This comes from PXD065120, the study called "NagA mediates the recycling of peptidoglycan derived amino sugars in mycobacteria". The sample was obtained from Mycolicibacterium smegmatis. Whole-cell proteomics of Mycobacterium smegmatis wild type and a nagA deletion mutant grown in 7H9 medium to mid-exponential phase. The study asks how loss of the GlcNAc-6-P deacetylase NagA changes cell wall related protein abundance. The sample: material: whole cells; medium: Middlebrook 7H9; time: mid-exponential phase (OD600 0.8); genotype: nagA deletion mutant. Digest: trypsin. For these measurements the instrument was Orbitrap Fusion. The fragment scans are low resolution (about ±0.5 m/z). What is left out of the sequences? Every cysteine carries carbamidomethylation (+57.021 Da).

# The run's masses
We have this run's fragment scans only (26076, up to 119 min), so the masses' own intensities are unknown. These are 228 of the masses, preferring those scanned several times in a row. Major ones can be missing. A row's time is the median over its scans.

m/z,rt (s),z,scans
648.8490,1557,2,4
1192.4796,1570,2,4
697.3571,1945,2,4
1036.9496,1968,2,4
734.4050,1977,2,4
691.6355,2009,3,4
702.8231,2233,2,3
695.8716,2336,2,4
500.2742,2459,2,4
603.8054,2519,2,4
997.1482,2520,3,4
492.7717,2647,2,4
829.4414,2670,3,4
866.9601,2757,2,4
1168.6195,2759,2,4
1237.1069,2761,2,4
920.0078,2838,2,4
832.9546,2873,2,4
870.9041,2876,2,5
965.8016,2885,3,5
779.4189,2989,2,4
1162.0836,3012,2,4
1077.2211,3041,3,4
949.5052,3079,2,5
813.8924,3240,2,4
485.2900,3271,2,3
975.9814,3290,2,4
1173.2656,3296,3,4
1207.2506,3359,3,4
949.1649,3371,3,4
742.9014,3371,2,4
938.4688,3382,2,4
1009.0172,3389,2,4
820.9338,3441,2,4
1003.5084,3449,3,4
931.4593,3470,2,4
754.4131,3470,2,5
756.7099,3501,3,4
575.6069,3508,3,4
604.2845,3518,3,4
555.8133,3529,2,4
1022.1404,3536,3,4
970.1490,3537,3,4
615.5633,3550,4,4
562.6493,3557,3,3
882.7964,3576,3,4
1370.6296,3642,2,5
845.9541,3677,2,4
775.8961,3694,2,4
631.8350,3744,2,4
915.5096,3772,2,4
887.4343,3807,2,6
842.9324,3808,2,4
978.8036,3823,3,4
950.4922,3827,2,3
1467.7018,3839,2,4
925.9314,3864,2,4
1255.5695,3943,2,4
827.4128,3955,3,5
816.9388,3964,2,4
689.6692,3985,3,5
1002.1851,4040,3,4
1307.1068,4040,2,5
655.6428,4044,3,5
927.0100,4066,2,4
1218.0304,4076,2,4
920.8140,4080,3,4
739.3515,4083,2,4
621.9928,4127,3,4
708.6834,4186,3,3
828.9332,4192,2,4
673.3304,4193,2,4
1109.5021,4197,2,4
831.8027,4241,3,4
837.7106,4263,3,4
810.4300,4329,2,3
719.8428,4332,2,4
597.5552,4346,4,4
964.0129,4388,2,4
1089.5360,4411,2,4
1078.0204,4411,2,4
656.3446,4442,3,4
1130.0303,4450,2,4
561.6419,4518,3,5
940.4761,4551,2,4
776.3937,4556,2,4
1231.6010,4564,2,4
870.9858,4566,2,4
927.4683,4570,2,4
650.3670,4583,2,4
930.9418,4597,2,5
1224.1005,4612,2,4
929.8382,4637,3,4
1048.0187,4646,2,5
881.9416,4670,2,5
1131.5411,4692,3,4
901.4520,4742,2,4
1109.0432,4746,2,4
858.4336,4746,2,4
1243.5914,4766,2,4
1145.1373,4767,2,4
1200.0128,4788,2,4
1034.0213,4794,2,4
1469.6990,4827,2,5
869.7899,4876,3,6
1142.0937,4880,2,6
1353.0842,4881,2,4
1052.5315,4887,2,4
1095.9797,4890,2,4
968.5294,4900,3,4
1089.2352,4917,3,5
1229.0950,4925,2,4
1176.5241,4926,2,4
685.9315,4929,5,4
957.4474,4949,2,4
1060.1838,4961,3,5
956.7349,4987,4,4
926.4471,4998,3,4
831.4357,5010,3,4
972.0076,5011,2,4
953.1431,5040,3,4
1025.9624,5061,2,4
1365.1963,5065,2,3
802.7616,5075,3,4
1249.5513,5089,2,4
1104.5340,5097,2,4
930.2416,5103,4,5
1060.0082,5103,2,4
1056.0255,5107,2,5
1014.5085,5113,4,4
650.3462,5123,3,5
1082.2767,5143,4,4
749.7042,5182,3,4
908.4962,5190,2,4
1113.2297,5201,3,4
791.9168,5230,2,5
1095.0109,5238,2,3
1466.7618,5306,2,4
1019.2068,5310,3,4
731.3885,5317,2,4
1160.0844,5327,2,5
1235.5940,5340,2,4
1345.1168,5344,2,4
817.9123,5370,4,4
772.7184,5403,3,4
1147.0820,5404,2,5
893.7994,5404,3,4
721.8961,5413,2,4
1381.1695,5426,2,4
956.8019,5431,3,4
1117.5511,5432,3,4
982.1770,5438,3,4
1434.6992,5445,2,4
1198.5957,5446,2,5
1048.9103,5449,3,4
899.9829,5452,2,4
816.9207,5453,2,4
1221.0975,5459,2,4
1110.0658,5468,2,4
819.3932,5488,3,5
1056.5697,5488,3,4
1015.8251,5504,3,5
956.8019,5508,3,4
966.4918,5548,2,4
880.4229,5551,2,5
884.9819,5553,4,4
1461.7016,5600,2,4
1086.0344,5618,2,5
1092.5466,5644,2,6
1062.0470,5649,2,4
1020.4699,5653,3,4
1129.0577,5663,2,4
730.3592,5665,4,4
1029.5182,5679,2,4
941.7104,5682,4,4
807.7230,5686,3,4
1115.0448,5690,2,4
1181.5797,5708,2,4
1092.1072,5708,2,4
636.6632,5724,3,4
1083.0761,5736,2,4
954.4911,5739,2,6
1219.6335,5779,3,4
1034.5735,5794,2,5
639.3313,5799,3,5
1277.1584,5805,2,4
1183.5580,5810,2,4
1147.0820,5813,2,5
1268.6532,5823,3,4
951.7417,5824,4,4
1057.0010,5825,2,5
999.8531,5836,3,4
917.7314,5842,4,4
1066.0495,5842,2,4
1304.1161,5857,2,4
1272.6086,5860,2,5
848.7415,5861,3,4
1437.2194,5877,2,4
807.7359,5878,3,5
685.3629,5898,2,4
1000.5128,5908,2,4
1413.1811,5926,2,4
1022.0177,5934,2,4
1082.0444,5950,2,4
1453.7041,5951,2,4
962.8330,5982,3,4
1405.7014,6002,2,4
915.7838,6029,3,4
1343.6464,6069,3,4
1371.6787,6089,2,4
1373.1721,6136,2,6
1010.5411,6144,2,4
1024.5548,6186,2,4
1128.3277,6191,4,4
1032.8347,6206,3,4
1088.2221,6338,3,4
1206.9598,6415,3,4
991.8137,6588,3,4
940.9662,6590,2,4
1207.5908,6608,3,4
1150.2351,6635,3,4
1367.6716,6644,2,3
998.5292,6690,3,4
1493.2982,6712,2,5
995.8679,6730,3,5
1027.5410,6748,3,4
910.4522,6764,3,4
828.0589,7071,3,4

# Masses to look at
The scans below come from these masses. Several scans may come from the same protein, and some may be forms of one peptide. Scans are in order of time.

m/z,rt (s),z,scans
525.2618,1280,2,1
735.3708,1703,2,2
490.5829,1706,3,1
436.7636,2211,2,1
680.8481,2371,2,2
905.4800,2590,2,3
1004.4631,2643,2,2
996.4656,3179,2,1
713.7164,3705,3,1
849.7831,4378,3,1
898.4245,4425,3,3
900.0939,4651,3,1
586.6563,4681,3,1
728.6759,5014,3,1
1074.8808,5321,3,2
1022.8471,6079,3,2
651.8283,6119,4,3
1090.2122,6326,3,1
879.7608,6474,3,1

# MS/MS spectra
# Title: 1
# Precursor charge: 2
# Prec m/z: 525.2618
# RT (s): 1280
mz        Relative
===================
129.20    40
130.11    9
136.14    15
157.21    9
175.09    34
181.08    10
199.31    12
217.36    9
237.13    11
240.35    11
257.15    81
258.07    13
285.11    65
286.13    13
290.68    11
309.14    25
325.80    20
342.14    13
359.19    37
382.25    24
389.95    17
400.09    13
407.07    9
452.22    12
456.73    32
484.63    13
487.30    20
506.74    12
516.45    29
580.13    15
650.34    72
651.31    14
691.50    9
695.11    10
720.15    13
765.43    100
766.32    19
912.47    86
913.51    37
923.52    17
Candidate: HFDYKPSR
Assignment confidence: 99%
Close rivals: none close
Source protein: Xylose isomerase (xylA, A0R507)
Peak annotations:
| m/z | ion |
|---|---|
| 765.43 | y6 |
| 912.47 | y7 |
| 257.15 | a2 |
| 650.34 | y5 |
| 285.11 | b2 |
| 913.51 | y7 isotope |
| 359.19 | y3 |
| 175.09 | y1 |
| 456.73 | y7²⁺ |
| 516.45 | precursor-H2O²⁺ |
| 382.25 | b3-H2O |
| 487.30 | y4 |
| 325.80 | y5²⁺ |
| 766.32 | y6 isotope |
| 136.14 | imm Y |
| 651.31 | y5 isotope |
| 342.14 | y3-NH3 |
| 400.09 | b3 |

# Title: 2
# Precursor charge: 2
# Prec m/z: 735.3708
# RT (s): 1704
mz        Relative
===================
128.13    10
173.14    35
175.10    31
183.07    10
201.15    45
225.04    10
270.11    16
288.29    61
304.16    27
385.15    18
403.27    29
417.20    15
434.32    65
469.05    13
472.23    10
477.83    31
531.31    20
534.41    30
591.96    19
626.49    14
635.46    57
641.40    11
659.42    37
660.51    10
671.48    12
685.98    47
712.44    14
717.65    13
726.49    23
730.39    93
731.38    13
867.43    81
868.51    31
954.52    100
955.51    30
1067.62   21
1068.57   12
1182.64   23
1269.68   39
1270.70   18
Candidate: VTSDLSHAQNELR
Assignment confidence: 99%
Close rivals: none close
Source protein: Peptide chain release factor 2 (prfB, A0QU58)
Peak annotations:
| m/z | ion |
|---|---|
| 954.52 | y8 |
| 730.39 | y6 |
| 867.43 | y7 |
| 434.32 | y7²⁺ |
| 288.29 | y2 |
| 635.46 | y11²⁺ |
| 685.98 | y12²⁺ |
| 201.15 | b2 |
| 1269.68 | y11 |
| 659.42 | y5 |
| 173.14 | a2 |
| 868.51 | y7 isotope |
| 175.10 | y1 |
| 477.83 | y8²⁺ |
| 534.41 | y9²⁺ |
| 955.51 | y8 isotope |
| 403.27 | b4 |
| 1182.64 | y10 or b11 |
| 726.49 | precursor-H2O²⁺ |
| 1067.62 | y9 |
| 531.31 | y4 |
| 591.96 | y10²⁺ or b11²⁺ |
| 1270.70 | y11 isotope |
| 385.15 | b4-H2O |
| 270.11 | b3-H2O |
| 417.20 | y3 |
| 712.44 | y6-H2O or a7 |
| 626.49 | y11-H2O²⁺ |
| 731.38 | y6 isotope |
| 1068.57 | y9 isotope |
| 641.40 | y5-H2O |
| 660.51 | y5 isotope |
| 183.07 | b2-H2O |

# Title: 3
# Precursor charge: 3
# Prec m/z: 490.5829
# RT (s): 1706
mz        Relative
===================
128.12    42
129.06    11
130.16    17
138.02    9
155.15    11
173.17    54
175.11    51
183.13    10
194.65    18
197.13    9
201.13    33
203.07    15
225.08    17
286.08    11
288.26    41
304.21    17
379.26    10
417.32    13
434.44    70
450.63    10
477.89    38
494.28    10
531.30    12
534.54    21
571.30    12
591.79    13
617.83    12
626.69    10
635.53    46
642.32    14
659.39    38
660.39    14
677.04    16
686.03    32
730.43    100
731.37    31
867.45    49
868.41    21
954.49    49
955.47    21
The same neutral mass as scan 2, at another charge and at about the same time. The peaks in common include scan 2's y6, y7, y7²⁺, y8, y8²⁺, y9²⁺, y11²⁺ and y12²⁺.
Candidate: VTSDLSHAQNELR
Assignment confidence: 99%
Close rivals: none close
Source protein: Peptide chain release factor 2 (prfB, A0QU58)
Peak annotations:
| m/z | ion |
|---|---|
| 730.43 | y6 |
| 434.44 | y7²⁺ |
| 173.17 | a2 |
| 175.11 | y1 |
| 954.49 | y8 |
| 867.45 | y7 |
| 635.53 | y11²⁺ |
| 288.26 | y2 |
| 659.39 | y5 |
| 477.89 | y8²⁺ |
| 201.13 | b2 |
| 686.03 | y12²⁺ |
| 731.37 | y6 isotope |
| 868.41 | y7 isotope |
| 955.47 | y8 isotope |
| 534.54 | y9²⁺ |
| 677.04 | y12-H2O²⁺ |
| 642.32 | y5-NH3 |
| 660.39 | y5 isotope |
| 591.79 | y10²⁺ or b11²⁺ |
| 417.32 | y3 |
| 531.30 | y4 |
| 183.13 | b2-H2O |

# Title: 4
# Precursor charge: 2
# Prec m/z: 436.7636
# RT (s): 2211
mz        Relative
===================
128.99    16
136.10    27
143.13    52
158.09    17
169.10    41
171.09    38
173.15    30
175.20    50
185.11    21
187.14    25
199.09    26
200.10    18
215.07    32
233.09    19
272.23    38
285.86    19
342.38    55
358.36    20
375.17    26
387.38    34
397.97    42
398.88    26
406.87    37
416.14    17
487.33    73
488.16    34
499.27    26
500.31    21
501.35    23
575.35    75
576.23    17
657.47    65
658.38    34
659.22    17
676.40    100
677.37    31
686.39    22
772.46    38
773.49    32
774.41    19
Candidate: VPTSILSR
Assignment confidence: 99%
Close rivals: none close
Source protein: Molybdenum cofactor synthesis domain protein (MSMEG_5702, A0R447)
Peak annotations:
| m/z | ion |
|---|---|
| 676.40 | y6 |
| 575.35 | y5 |
| 175.20 | y1 |
| 169.10 | a2 |
| 387.38 | y7²⁺ |
| 773.49 | y7 |
| 677.37 | y6 isotope |
| 375.17 | y3 |
| 774.41 | y7 isotope |
| 576.23 | y5 isotope |
| 158.09 | y1-NH3 |

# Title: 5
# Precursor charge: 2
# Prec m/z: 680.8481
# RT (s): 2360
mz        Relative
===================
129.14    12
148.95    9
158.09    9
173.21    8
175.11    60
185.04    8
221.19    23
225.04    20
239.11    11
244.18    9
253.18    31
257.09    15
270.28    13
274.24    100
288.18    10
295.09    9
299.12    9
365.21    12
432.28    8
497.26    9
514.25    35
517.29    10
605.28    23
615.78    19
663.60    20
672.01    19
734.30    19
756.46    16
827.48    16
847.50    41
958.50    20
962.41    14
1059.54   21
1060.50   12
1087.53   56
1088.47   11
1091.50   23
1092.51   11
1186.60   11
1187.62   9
Candidate: LREDIEAMEVR
Assignment confidence: 99%
Close rivals: none close
Source protein: Peptide chain release factor 2 (prfB, A0QU58)
Peak annotations:
| m/z | ion |
|---|---|
| 274.24 | y2 |
| 175.11 | y1 |
| 1087.53 | b9 |
| 847.50 | y7 |
| 514.25 | b4 |
| 253.18 | b2-NH3 |
| 605.28 | y5 |
| 1091.50 | y9 |
| 1059.54 | a9 |
| 958.50 | b8 |
| 672.01 | precursor-H2O²⁺ |
| 734.30 | y6 |
| 756.46 | b6 |
| 827.48 | b7 |
| 257.09 | y2-NH3 |
| 962.41 | y8 |
| 270.28 | b2 |
| 1186.60 | b10 |
| 1092.51 | y9 isotope |
| 1088.47 | b9 isotope |
| 517.29 | y4-NH3 |
| 1187.62 | b10 isotope |
| 497.26 | b4-NH3 |
| 158.09 | y1-NH3 |

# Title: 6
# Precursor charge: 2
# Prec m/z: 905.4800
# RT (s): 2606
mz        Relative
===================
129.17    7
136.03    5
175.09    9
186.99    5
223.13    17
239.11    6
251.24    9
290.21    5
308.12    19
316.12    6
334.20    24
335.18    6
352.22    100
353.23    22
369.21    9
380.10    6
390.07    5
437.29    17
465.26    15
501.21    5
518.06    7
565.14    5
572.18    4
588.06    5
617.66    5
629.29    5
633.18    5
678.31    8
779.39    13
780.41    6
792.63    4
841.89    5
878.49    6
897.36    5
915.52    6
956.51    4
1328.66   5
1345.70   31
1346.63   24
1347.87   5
Candidate: LTHIPTGIVVTCQNEK
Assignment confidence: 90%
Close rivals: none close
Source protein: Peptide chain release factor 2 (prfB, A0QU58)
Peak annotations:
| m/z | ion |
|---|---|
| 352.22 | b3 |
| 1345.70 | y12 |
| 334.20 | b3-H2O |
| 1346.63 | y12 isotope |
| 353.23 | b3 isotope |
| 437.29 | a4 |
| 465.26 | b4 |
| 779.39 | y6 |
| 678.31 | y5 |
| 129.17 | y1-H2O |
| 780.41 | y6 isotope |
| 878.49 | y7 |
| 915.52 | b9-NH3 |
| 1328.66 | y12-NH3 |
| 390.07 | y3 |
| 501.21 | y4-NH3 |

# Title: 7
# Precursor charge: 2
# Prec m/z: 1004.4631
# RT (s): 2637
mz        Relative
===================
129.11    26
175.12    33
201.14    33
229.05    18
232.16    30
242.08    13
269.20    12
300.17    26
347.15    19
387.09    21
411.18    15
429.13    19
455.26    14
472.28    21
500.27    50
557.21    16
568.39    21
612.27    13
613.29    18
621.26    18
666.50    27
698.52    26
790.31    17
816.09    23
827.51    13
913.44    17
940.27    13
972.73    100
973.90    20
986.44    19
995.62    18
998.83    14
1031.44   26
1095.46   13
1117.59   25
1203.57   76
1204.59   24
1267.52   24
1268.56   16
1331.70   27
Candidate: AELDALKGDGGSSWGNQM(ox)R
Assignment confidence: 90%
Close rivals: none close
Source protein: Peptide chain release factor 2 (prfB, A0QU58)
Peak annotations:
| m/z | ion |
|---|---|
| 500.27 | b5 |
| 201.14 | b2 |
| 175.12 | y1 |
| 698.52 | y13²⁺ |
| 1267.52 | y12 |
| 472.28 | a5 |
| 429.13 | b4 |
| 613.29 | b6 |
| 621.26 | y5 |
| 995.62 | precursor-H2O²⁺ |
| 913.44 | b9 |
| 790.31 | y6-NH3 or y15²⁺ |
| 1268.56 | y12 isotope |
| 411.18 | b4-H2O |
| 1095.46 | y10 |

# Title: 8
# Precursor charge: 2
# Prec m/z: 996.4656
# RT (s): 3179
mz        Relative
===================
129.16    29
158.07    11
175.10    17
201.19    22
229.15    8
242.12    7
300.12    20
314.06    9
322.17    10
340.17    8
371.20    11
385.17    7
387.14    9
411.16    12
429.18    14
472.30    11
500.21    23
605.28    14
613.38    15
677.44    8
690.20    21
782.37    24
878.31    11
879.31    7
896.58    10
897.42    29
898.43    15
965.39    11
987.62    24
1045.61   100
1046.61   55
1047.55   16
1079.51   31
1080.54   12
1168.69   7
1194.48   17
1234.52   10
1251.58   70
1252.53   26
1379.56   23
Against scan 7, the neutral mass is about 16.00 Da lighter. Recurring here: scan 7's b2, b4, b5, b6 and y1. Moved by the same mass, divided by the ion's charge: that scan's y5 to 605.28, y10 to 1079.51, y12 to 1251.58, y13²⁺ to 690.20.
Candidate: AELDALKGDGGSSWGNQMR
Assignment confidence: 99%
Close rivals: none close
Source protein: Peptide chain release factor 2 (prfB, A0QU58)
Peak annotations:
| m/z | ion |
|---|---|
| 1251.58 | y12 |
| 1079.51 | y10 |
| 1252.53 | y12 isotope |
| 987.62 | precursor-H2O²⁺ |
| 782.37 | y15²⁺ |
| 1379.56 | y13 |
| 500.21 | b5 |
| 201.19 | b2 |
| 690.20 | y13²⁺ |
| 175.10 | y1 |
| 1194.48 | y11 |
| 613.38 | b6 |
| 605.28 | y5 |
| 429.18 | b4 |
| 411.16 | b4-H2O |
| 1080.54 | y10 isotope |
| 965.39 | y8 |
| 878.31 | y7 |
| 472.30 | a5 |
| 158.07 | y1-NH3 |
| 896.58 | y17²⁺ |
| 1234.52 | y12-NH3 |
| 314.06 | b3 |
| 879.31 | y7 isotope |

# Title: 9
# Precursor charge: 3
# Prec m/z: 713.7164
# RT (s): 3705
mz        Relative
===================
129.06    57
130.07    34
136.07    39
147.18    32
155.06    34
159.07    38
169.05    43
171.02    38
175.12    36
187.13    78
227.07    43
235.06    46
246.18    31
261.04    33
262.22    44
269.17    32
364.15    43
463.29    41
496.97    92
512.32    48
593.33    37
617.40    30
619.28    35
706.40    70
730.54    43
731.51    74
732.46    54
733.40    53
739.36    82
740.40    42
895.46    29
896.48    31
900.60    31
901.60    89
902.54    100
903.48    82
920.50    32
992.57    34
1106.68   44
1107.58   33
Candidate: TIPHEVGWIGGPGVGAVHLDK
Assignment confidence: 90%
Close rivals: none close
Source protein: Glycine cleavage T protein (Aminomethyl transferase) (MSMEI_5642, I7G8V2)
Peak annotations:
| m/z | ion |
|---|---|
| 496.97 | y10²⁺ |
| 739.36 | y7 |
| 187.13 | a2 |
| 129.06 | y1-H2O |
| 512.32 | y4 |
| 262.22 | y2 |
| 1106.68 | y12 |
| 740.40 | y7 isotope |
| 159.07 | imm W |
| 992.57 | y10 |
| 1107.58 | y12 isotope |
| 147.18 | y1 |
| 920.50 | b8 |
| 895.46 | y9 |

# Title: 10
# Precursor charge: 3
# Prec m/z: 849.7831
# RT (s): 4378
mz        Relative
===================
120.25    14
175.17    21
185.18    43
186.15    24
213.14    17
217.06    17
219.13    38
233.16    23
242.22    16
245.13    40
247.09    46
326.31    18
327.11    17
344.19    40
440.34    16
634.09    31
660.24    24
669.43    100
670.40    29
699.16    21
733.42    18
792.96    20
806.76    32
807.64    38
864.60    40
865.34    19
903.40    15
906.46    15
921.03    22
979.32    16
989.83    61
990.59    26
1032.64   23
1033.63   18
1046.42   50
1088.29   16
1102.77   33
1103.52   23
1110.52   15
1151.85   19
Candidate: MLVLLHLDGSSDRPATGDPVLAGGR
Assignment confidence: 90%
Close rivals: none close
Source protein: Glycine cleavage T protein (Aminomethyl transferase) (MSMEI_5642, I7G8V2)
Peak annotations:
| m/z | ion |
|---|---|
| 669.43 | y7 |
| 989.83 | y20²⁺ |
| 1046.42 | y21²⁺ |
| 245.13 | b2 |
| 864.60 | y18²⁺ |
| 344.19 | b3 |
| 1102.77 | y22²⁺ |
| 806.76 | y17²⁺ |
| 634.09 | y13²⁺ |
| 670.40 | y7 isotope |
| 660.24 | y20³⁺ |
| 921.03 | y19²⁺ |
| 175.17 | y1 |
| 326.31 | b3-H2O or y7-H2O²⁺ |
| 217.06 | a2 |
| 1110.52 | y12 |

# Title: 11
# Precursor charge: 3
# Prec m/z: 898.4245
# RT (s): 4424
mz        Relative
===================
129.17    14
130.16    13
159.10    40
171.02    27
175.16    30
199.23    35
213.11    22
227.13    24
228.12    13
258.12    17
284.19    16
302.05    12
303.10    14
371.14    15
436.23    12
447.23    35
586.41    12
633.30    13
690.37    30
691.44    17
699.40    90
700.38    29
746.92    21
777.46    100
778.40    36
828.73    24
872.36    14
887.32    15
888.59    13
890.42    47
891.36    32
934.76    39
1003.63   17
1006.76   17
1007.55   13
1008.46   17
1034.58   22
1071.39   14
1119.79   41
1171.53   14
Candidate: SAVPTPEGSPDAGAVWHYGDPLGEQR
Assignment confidence: 99%
Close rivals: none close
Source protein: Glycine cleavage T protein (Aminomethyl transferase) (MSMEI_5642, I7G8V2)
Peak annotations:
| m/z | ion |
|---|---|
| 699.40 | y6 |
| 1119.79 | y21²⁺ |
| 934.76 | y17²⁺ |
| 175.16 | y1 |
| 700.38 | y6 isotope |
| 828.73 | y15²⁺ |
| 1034.58 | y9 |
| 746.92 | y21³⁺ |
| 258.12 | b3 |
| 1006.76 | y19²⁺ |
| 1071.39 | y20²⁺ |
| 303.10 | y2 |
| 1171.53 | y10 |
| 436.23 | y8²⁺ |
| 586.41 | y10²⁺ |

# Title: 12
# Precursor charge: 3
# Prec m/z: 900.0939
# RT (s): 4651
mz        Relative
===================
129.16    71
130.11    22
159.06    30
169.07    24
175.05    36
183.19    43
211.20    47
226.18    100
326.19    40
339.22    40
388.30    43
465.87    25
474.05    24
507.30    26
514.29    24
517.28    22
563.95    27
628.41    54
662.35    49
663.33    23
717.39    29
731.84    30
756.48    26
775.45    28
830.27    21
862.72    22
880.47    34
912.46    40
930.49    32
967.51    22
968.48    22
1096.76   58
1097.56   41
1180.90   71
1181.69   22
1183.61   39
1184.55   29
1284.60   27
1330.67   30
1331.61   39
Candidate: WAEKHDYPVEIFDTSYAEEAGIK
Assignment confidence: 98%
Close rivals: none close
Source protein: Peptide chain release factor 2 (prfB, A0QU58)
Peak annotations:
| m/z | ion |
|---|---|
| 129.16 | y1-H2O |
| 628.41 | b10²⁺ or y6-H2O |
| 388.30 | y4 |
| 912.46 | b7-H2O |
| 1183.61 | y11 |
| 880.47 | y8 |
| 930.49 | b7 |
| 1330.67 | y12 |
| 717.39 | y7 |
| 1184.55 | y11 isotope |
| 563.95 | b9²⁺ |
| 465.87 | b7²⁺ |
| 514.29 | b8²⁺ |
| 967.51 | y9 |
| 517.28 | y5 |

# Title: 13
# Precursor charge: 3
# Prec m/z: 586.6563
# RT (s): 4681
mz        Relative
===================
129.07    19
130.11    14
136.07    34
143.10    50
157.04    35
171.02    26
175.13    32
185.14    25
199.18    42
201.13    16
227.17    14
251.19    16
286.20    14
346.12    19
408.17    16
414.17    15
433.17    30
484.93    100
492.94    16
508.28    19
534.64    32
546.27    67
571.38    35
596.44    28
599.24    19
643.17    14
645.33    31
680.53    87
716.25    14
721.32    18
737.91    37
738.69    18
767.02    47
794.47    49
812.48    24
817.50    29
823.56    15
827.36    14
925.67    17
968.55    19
Candidate: AVLDYEVPGLADAIRR
Assignment confidence: 99%
Close rivals: none close
Source protein: Molybdenum cofactor synthesis domain protein (MSMEG_5702, A0R447)
Peak annotations:
| m/z | ion |
|---|---|
| 484.93 | y9²⁺ |
| 680.53 | y12²⁺ |
| 143.10 | a2 |
| 794.47 | y14²⁺ |
| 737.91 | y13²⁺ |
| 157.04 | y1-H2O |
| 136.07 | imm Y |
| 534.64 | y10²⁺ |
| 175.13 | y1 |
| 171.02 | b2 |
| 968.55 | y9 |
| 599.24 | y11²⁺ |

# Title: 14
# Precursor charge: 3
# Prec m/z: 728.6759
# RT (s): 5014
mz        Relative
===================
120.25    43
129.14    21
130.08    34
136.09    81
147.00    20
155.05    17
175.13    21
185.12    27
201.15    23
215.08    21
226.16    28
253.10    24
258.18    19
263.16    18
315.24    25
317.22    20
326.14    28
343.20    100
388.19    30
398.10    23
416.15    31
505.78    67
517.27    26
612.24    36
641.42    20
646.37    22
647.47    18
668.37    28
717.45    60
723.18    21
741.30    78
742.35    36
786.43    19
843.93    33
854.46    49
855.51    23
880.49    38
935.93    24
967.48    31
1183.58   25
Compared with scan 12, this peptide measures about 514.25 Da lighter. Shared peaks include scan 12's y5, y7, y8, y9 and y11. Moved by the same mass: that scan's b7 to 416.15 (b3 here).
Candidate: HDYPVEIFDTSYAEEAGIK
Assignment confidence: 99%
Close rivals: none close
Source protein: Peptide chain release factor 2 (prfB, A0QU58)
Peak annotations:
| m/z | ion |
|---|---|
| 136.09 | imm Y |
| 741.30 | b6 |
| 717.45 | y7 |
| 854.46 | b7 |
| 120.25 | imm F |
| 880.49 | y8 |
| 742.35 | b6 isotope |
| 612.24 | b5 |
| 130.08 | y1-NH3 |
| 416.15 | b3 |
| 967.48 | y9 |
| 388.19 | y4 or a3 |
| 517.27 | y5 |
| 1183.58 | y11 |
| 253.10 | b2 |
| 398.10 | b3-H2O |
| 855.51 | b7 isotope |
| 646.37 | y6 |
| 129.14 | y1-H2O |
| 147.00 | y1 |
| 317.22 | y3 |

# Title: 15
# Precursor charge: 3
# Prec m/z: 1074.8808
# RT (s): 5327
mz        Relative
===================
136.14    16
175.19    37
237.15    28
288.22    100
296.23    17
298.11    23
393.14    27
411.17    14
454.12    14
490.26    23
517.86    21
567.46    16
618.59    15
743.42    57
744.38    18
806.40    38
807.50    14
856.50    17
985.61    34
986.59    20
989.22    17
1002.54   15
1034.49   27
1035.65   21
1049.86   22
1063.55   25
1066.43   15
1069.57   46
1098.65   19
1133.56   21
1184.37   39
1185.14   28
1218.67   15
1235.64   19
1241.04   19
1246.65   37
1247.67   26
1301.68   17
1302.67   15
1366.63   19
Candidate: RQTSFADVEVLPVVETTDHIEIPENDIR
Assignment confidence: 90%
Close rivals: none close
Source protein: Peptide chain release factor 2 (prfB, A0QU58)
Peak annotations:
| m/z | ion |
|---|---|
| 288.22 | y2 |
| 743.42 | y6 |
| 1184.37 | b21²⁺ |
| 806.40 | b7 |
| 1246.65 | b11 |
| 175.19 | y1 |
| 985.61 | y8 |
| 237.15 | b4²⁺ |
| 1034.49 | b9 |
| 1247.67 | b11 isotope |
| 1133.56 | b10 |
| 1035.65 | b9 isotope |
| 517.86 | b9²⁺ |
| 986.59 | y8 isotope |
| 1241.04 | b22²⁺ |
| 1235.64 | y10 |
| 1098.65 | y9 |
| 744.38 | y6 isotope |
| 989.22 | y17²⁺ |
| 856.50 | y7 |
| 567.46 | b10²⁺ |
| 1218.67 | y10-NH3 or a11 |
| 618.59 | y10²⁺ |
| 807.50 | b7 isotope |

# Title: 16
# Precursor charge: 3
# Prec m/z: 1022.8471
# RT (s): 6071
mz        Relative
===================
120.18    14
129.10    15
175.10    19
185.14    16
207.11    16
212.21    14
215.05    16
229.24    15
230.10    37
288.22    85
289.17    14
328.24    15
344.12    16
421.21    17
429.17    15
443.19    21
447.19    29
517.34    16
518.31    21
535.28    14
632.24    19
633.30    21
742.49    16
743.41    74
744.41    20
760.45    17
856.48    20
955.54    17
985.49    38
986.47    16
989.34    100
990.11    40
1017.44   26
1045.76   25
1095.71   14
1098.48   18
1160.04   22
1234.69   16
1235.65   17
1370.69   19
Against scan 15, the neutral mass is about 156.10 Da lighter. The peaks in common include that scan's y1, y2, y6, y7, y8, y9, y10 and y17²⁺.
Candidate: QTSFADVEVLPVVETTDHIEIPENDIR
Assignment confidence: 99%
Close rivals: none close
Source protein: Peptide chain release factor 2 (prfB, A0QU58)
Peak annotations:
| m/z | ion |
|---|---|
| 989.34 | y17²⁺ |
| 288.22 | y2 |
| 743.41 | y6 |
| 985.49 | y8 |
| 230.10 | b2 |
| 447.19 | b4-NH3 |
| 1045.76 | y18²⁺ |
| 1160.04 | y20²⁺ |
| 518.31 | y13³⁺ or b5-NH3 |
| 633.30 | b6-NH3 |
| 744.41 | y6 isotope |
| 856.48 | y7 |
| 632.24 | b6-H2O |
| 175.10 | y1 |
| 1098.48 | y9 |
| 1235.65 | y10 |
| 517.34 | y4 |
| 986.47 | y8 isotope |
| 535.28 | b5 |
| 120.18 | imm F |
| 212.21 | b2-H2O |

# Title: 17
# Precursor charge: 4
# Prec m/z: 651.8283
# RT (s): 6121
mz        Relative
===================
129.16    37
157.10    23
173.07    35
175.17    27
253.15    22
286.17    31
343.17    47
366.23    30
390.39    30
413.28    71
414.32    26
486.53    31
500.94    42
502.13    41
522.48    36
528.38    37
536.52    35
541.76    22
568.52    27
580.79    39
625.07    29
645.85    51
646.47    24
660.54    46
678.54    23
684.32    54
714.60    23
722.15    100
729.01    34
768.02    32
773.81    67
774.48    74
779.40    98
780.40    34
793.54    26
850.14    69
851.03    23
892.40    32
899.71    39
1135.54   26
Candidate: DGLGVLDHVLEHALDQLGGHDHTR
Assignment confidence: 99%
Close rivals: none close
Source protein: Molybdenum cofactor synthesis domain protein (MSMEG_5702, A0R447)
Peak annotations:
| m/z | ion |
|---|---|
| 779.40 | y7 |
| 413.28 | y3 |
| 850.14 | y15²⁺ |
| 773.81 | y21³⁺ |
| 684.32 | y18³⁺ |
| 645.85 | y17³⁺ |
| 343.17 | b4 |
| 660.54 | y12²⁺ |
| 899.71 | y16²⁺ |
| 528.38 | y4 |
| 173.07 | b2 |
| 780.40 | y7 isotope |
| 729.01 | y13²⁺ |
| 892.40 | y8 |
| 286.17 | b3 |
| 486.53 | y13³⁺ |
| 390.39 | y7²⁺ |
| 625.07 | y11²⁺ |
| 568.52 | y10²⁺ |
| 175.17 | y1 |
| 793.54 | y14²⁺ |
| 1135.54 | y10 |
| 414.32 | y3 isotope |
| 157.10 | y1-H2O |

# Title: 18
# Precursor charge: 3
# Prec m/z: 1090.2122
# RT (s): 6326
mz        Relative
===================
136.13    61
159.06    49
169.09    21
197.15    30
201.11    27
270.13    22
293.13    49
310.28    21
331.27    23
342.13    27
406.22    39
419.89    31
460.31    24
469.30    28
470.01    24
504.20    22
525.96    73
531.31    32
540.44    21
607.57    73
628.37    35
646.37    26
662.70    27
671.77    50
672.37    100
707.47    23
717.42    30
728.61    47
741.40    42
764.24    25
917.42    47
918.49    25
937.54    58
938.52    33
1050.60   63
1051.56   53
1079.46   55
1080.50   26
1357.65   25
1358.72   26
Candidate: QRLDDLPVLYELAAEAGGPDEVAEADAELAK
Assignment confidence: 99%
Close rivals: none close
Source protein: Peptide chain release factor 2 (prfB, A0QU58)
Peak annotations:
| m/z | ion |
|---|---|
| 525.96 | b9²⁺ |
| 607.57 | b10²⁺ |
| 1050.60 | b9 |
| 136.13 | imm Y |
| 937.54 | b8 |
| 1051.56 | b9 isotope |
| 671.77 | b11²⁺ |
| 728.61 | b12²⁺ |
| 917.42 | y9 |
| 741.40 | b6 |
| 628.37 | b5 |
| 938.52 | b8 isotope |
| 531.31 | y5 |
| 419.89 | b7²⁺ |
| 717.42 | y7 |
| 469.30 | b8²⁺ |
| 201.11 | y2-NH3 |
| 646.37 | y6 |
| 1358.72 | y13 isotope |
| 1357.65 | y13 |
| 764.24 | b13²⁺ |
| 918.49 | y9 isotope |
| 460.31 | y4 |
| 331.27 | y3 |

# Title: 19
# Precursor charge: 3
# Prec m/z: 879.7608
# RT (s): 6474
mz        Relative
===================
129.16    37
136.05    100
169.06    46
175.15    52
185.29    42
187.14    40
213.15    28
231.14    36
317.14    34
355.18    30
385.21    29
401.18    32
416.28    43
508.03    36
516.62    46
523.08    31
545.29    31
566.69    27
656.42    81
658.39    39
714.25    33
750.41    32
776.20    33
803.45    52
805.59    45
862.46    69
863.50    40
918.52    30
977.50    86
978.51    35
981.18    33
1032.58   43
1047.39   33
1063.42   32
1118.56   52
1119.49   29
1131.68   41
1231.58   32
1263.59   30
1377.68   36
Candidate: TEYEVGNPASVLDGDIDGFLEAGIR
Assignment confidence: 90%
Close rivals: none close
Source protein: Peptide chain release factor 2 (prfB, A0QU58)
Peak annotations:
| m/z | ion |
|---|---|
| 136.05 | imm Y |
| 977.50 | y9 |
| 862.46 | y8 |
| 175.15 | y1 |
| 805.59 | y7 |
| 416.28 | y4 |
| 863.50 | y8 isotope |
| 658.39 | y6 |
| 231.14 | b2 |
| 1377.68 | y13 |
| 978.51 | y9 isotope |
| 1047.39 | b20²⁺ |
| 545.29 | y5 |
| 523.08 | b4 |
| 213.15 | b2-H2O |

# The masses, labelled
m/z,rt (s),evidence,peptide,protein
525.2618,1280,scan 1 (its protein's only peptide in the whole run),HFDYKPSR,xylA (rests on one peptide)
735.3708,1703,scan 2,VTSDLSHAQNELR,prfB
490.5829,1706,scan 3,VTSDLSHAQNELR,prfB
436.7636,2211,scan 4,VPTSILSR,Molybdenum cofactor synthesis domain protein (A0R447)
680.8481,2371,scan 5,LREDIEAMEVR,prfB
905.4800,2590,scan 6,LTHIPTGIVVTCQNEK,prfB
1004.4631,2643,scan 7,AELDALKGDGGSSWGNQM(ox)R,prfB
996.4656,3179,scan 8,AELDALKGDGGSSWGNQMR,prfB
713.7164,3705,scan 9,TIPHEVGWIGGPGVGAVHLDK,Glycine cleavage T protein (Aminomethyl transferase) (I7G8V2)
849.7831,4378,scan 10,MLVLLHLDGSSDRPATGDPVLAGGR,Glycine cleavage T protein (Aminomethyl transferase) (I7G8V2)
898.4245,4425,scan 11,SAVPTPEGSPDAGAVWHYGDPLGEQR,Glycine cleavage T protein (Aminomethyl transferase) (I7G8V2)
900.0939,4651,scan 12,WAEKHDYPVEIFDTSYAEEAGIK,prfB
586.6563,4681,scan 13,AVLDYEVPGLADAIRR,Molybdenum cofactor synthesis domain protein (A0R447)
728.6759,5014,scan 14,HDYPVEIFDTSYAEEAGIK,prfB
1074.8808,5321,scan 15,RQTSFADVEVLPVVETTDHIEIPENDIR,prfB
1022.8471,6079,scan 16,QTSFADVEVLPVVETTDHIEIPENDIR,prfB
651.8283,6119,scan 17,DGLGVLDHVLEHALDQLGGHDHTR,Molybdenum cofactor synthesis domain protein (A0R447)
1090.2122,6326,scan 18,QRLDDLPVLYELAAEAGGPDEVAEADAELAK,prfB
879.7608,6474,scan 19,TEYEVGNPASVLDGDIDGFLEAGIR,prfB

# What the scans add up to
- Scans 2, 3, 5, 6, 7, 8, 12, 14, 15, 16, 18 and 19: 10 peptides of Peptide chain release factor 2 (prfB, A0QU58). These scans cover residues 54-66, 73-114, 153-175, 211-238, 261-276, 303-321 and 336-360 of its 368 residues.
- Scans 4, 13 and 17: 3 peptides of Molybdenum cofactor synthesis domain protein (MSMEG_5702, A0R447). These scans cover residues 91-106, 112-119 and 142-165 of its 165 residues.
- Scans 9, 10 and 11: 3 peptides of Glycine cleavage T protein (Aminomethyl transferase) (MSMEI_5642, I7G8V2). These scans cover residues 2-27, 226-246 and 267-291 of its 359 residues.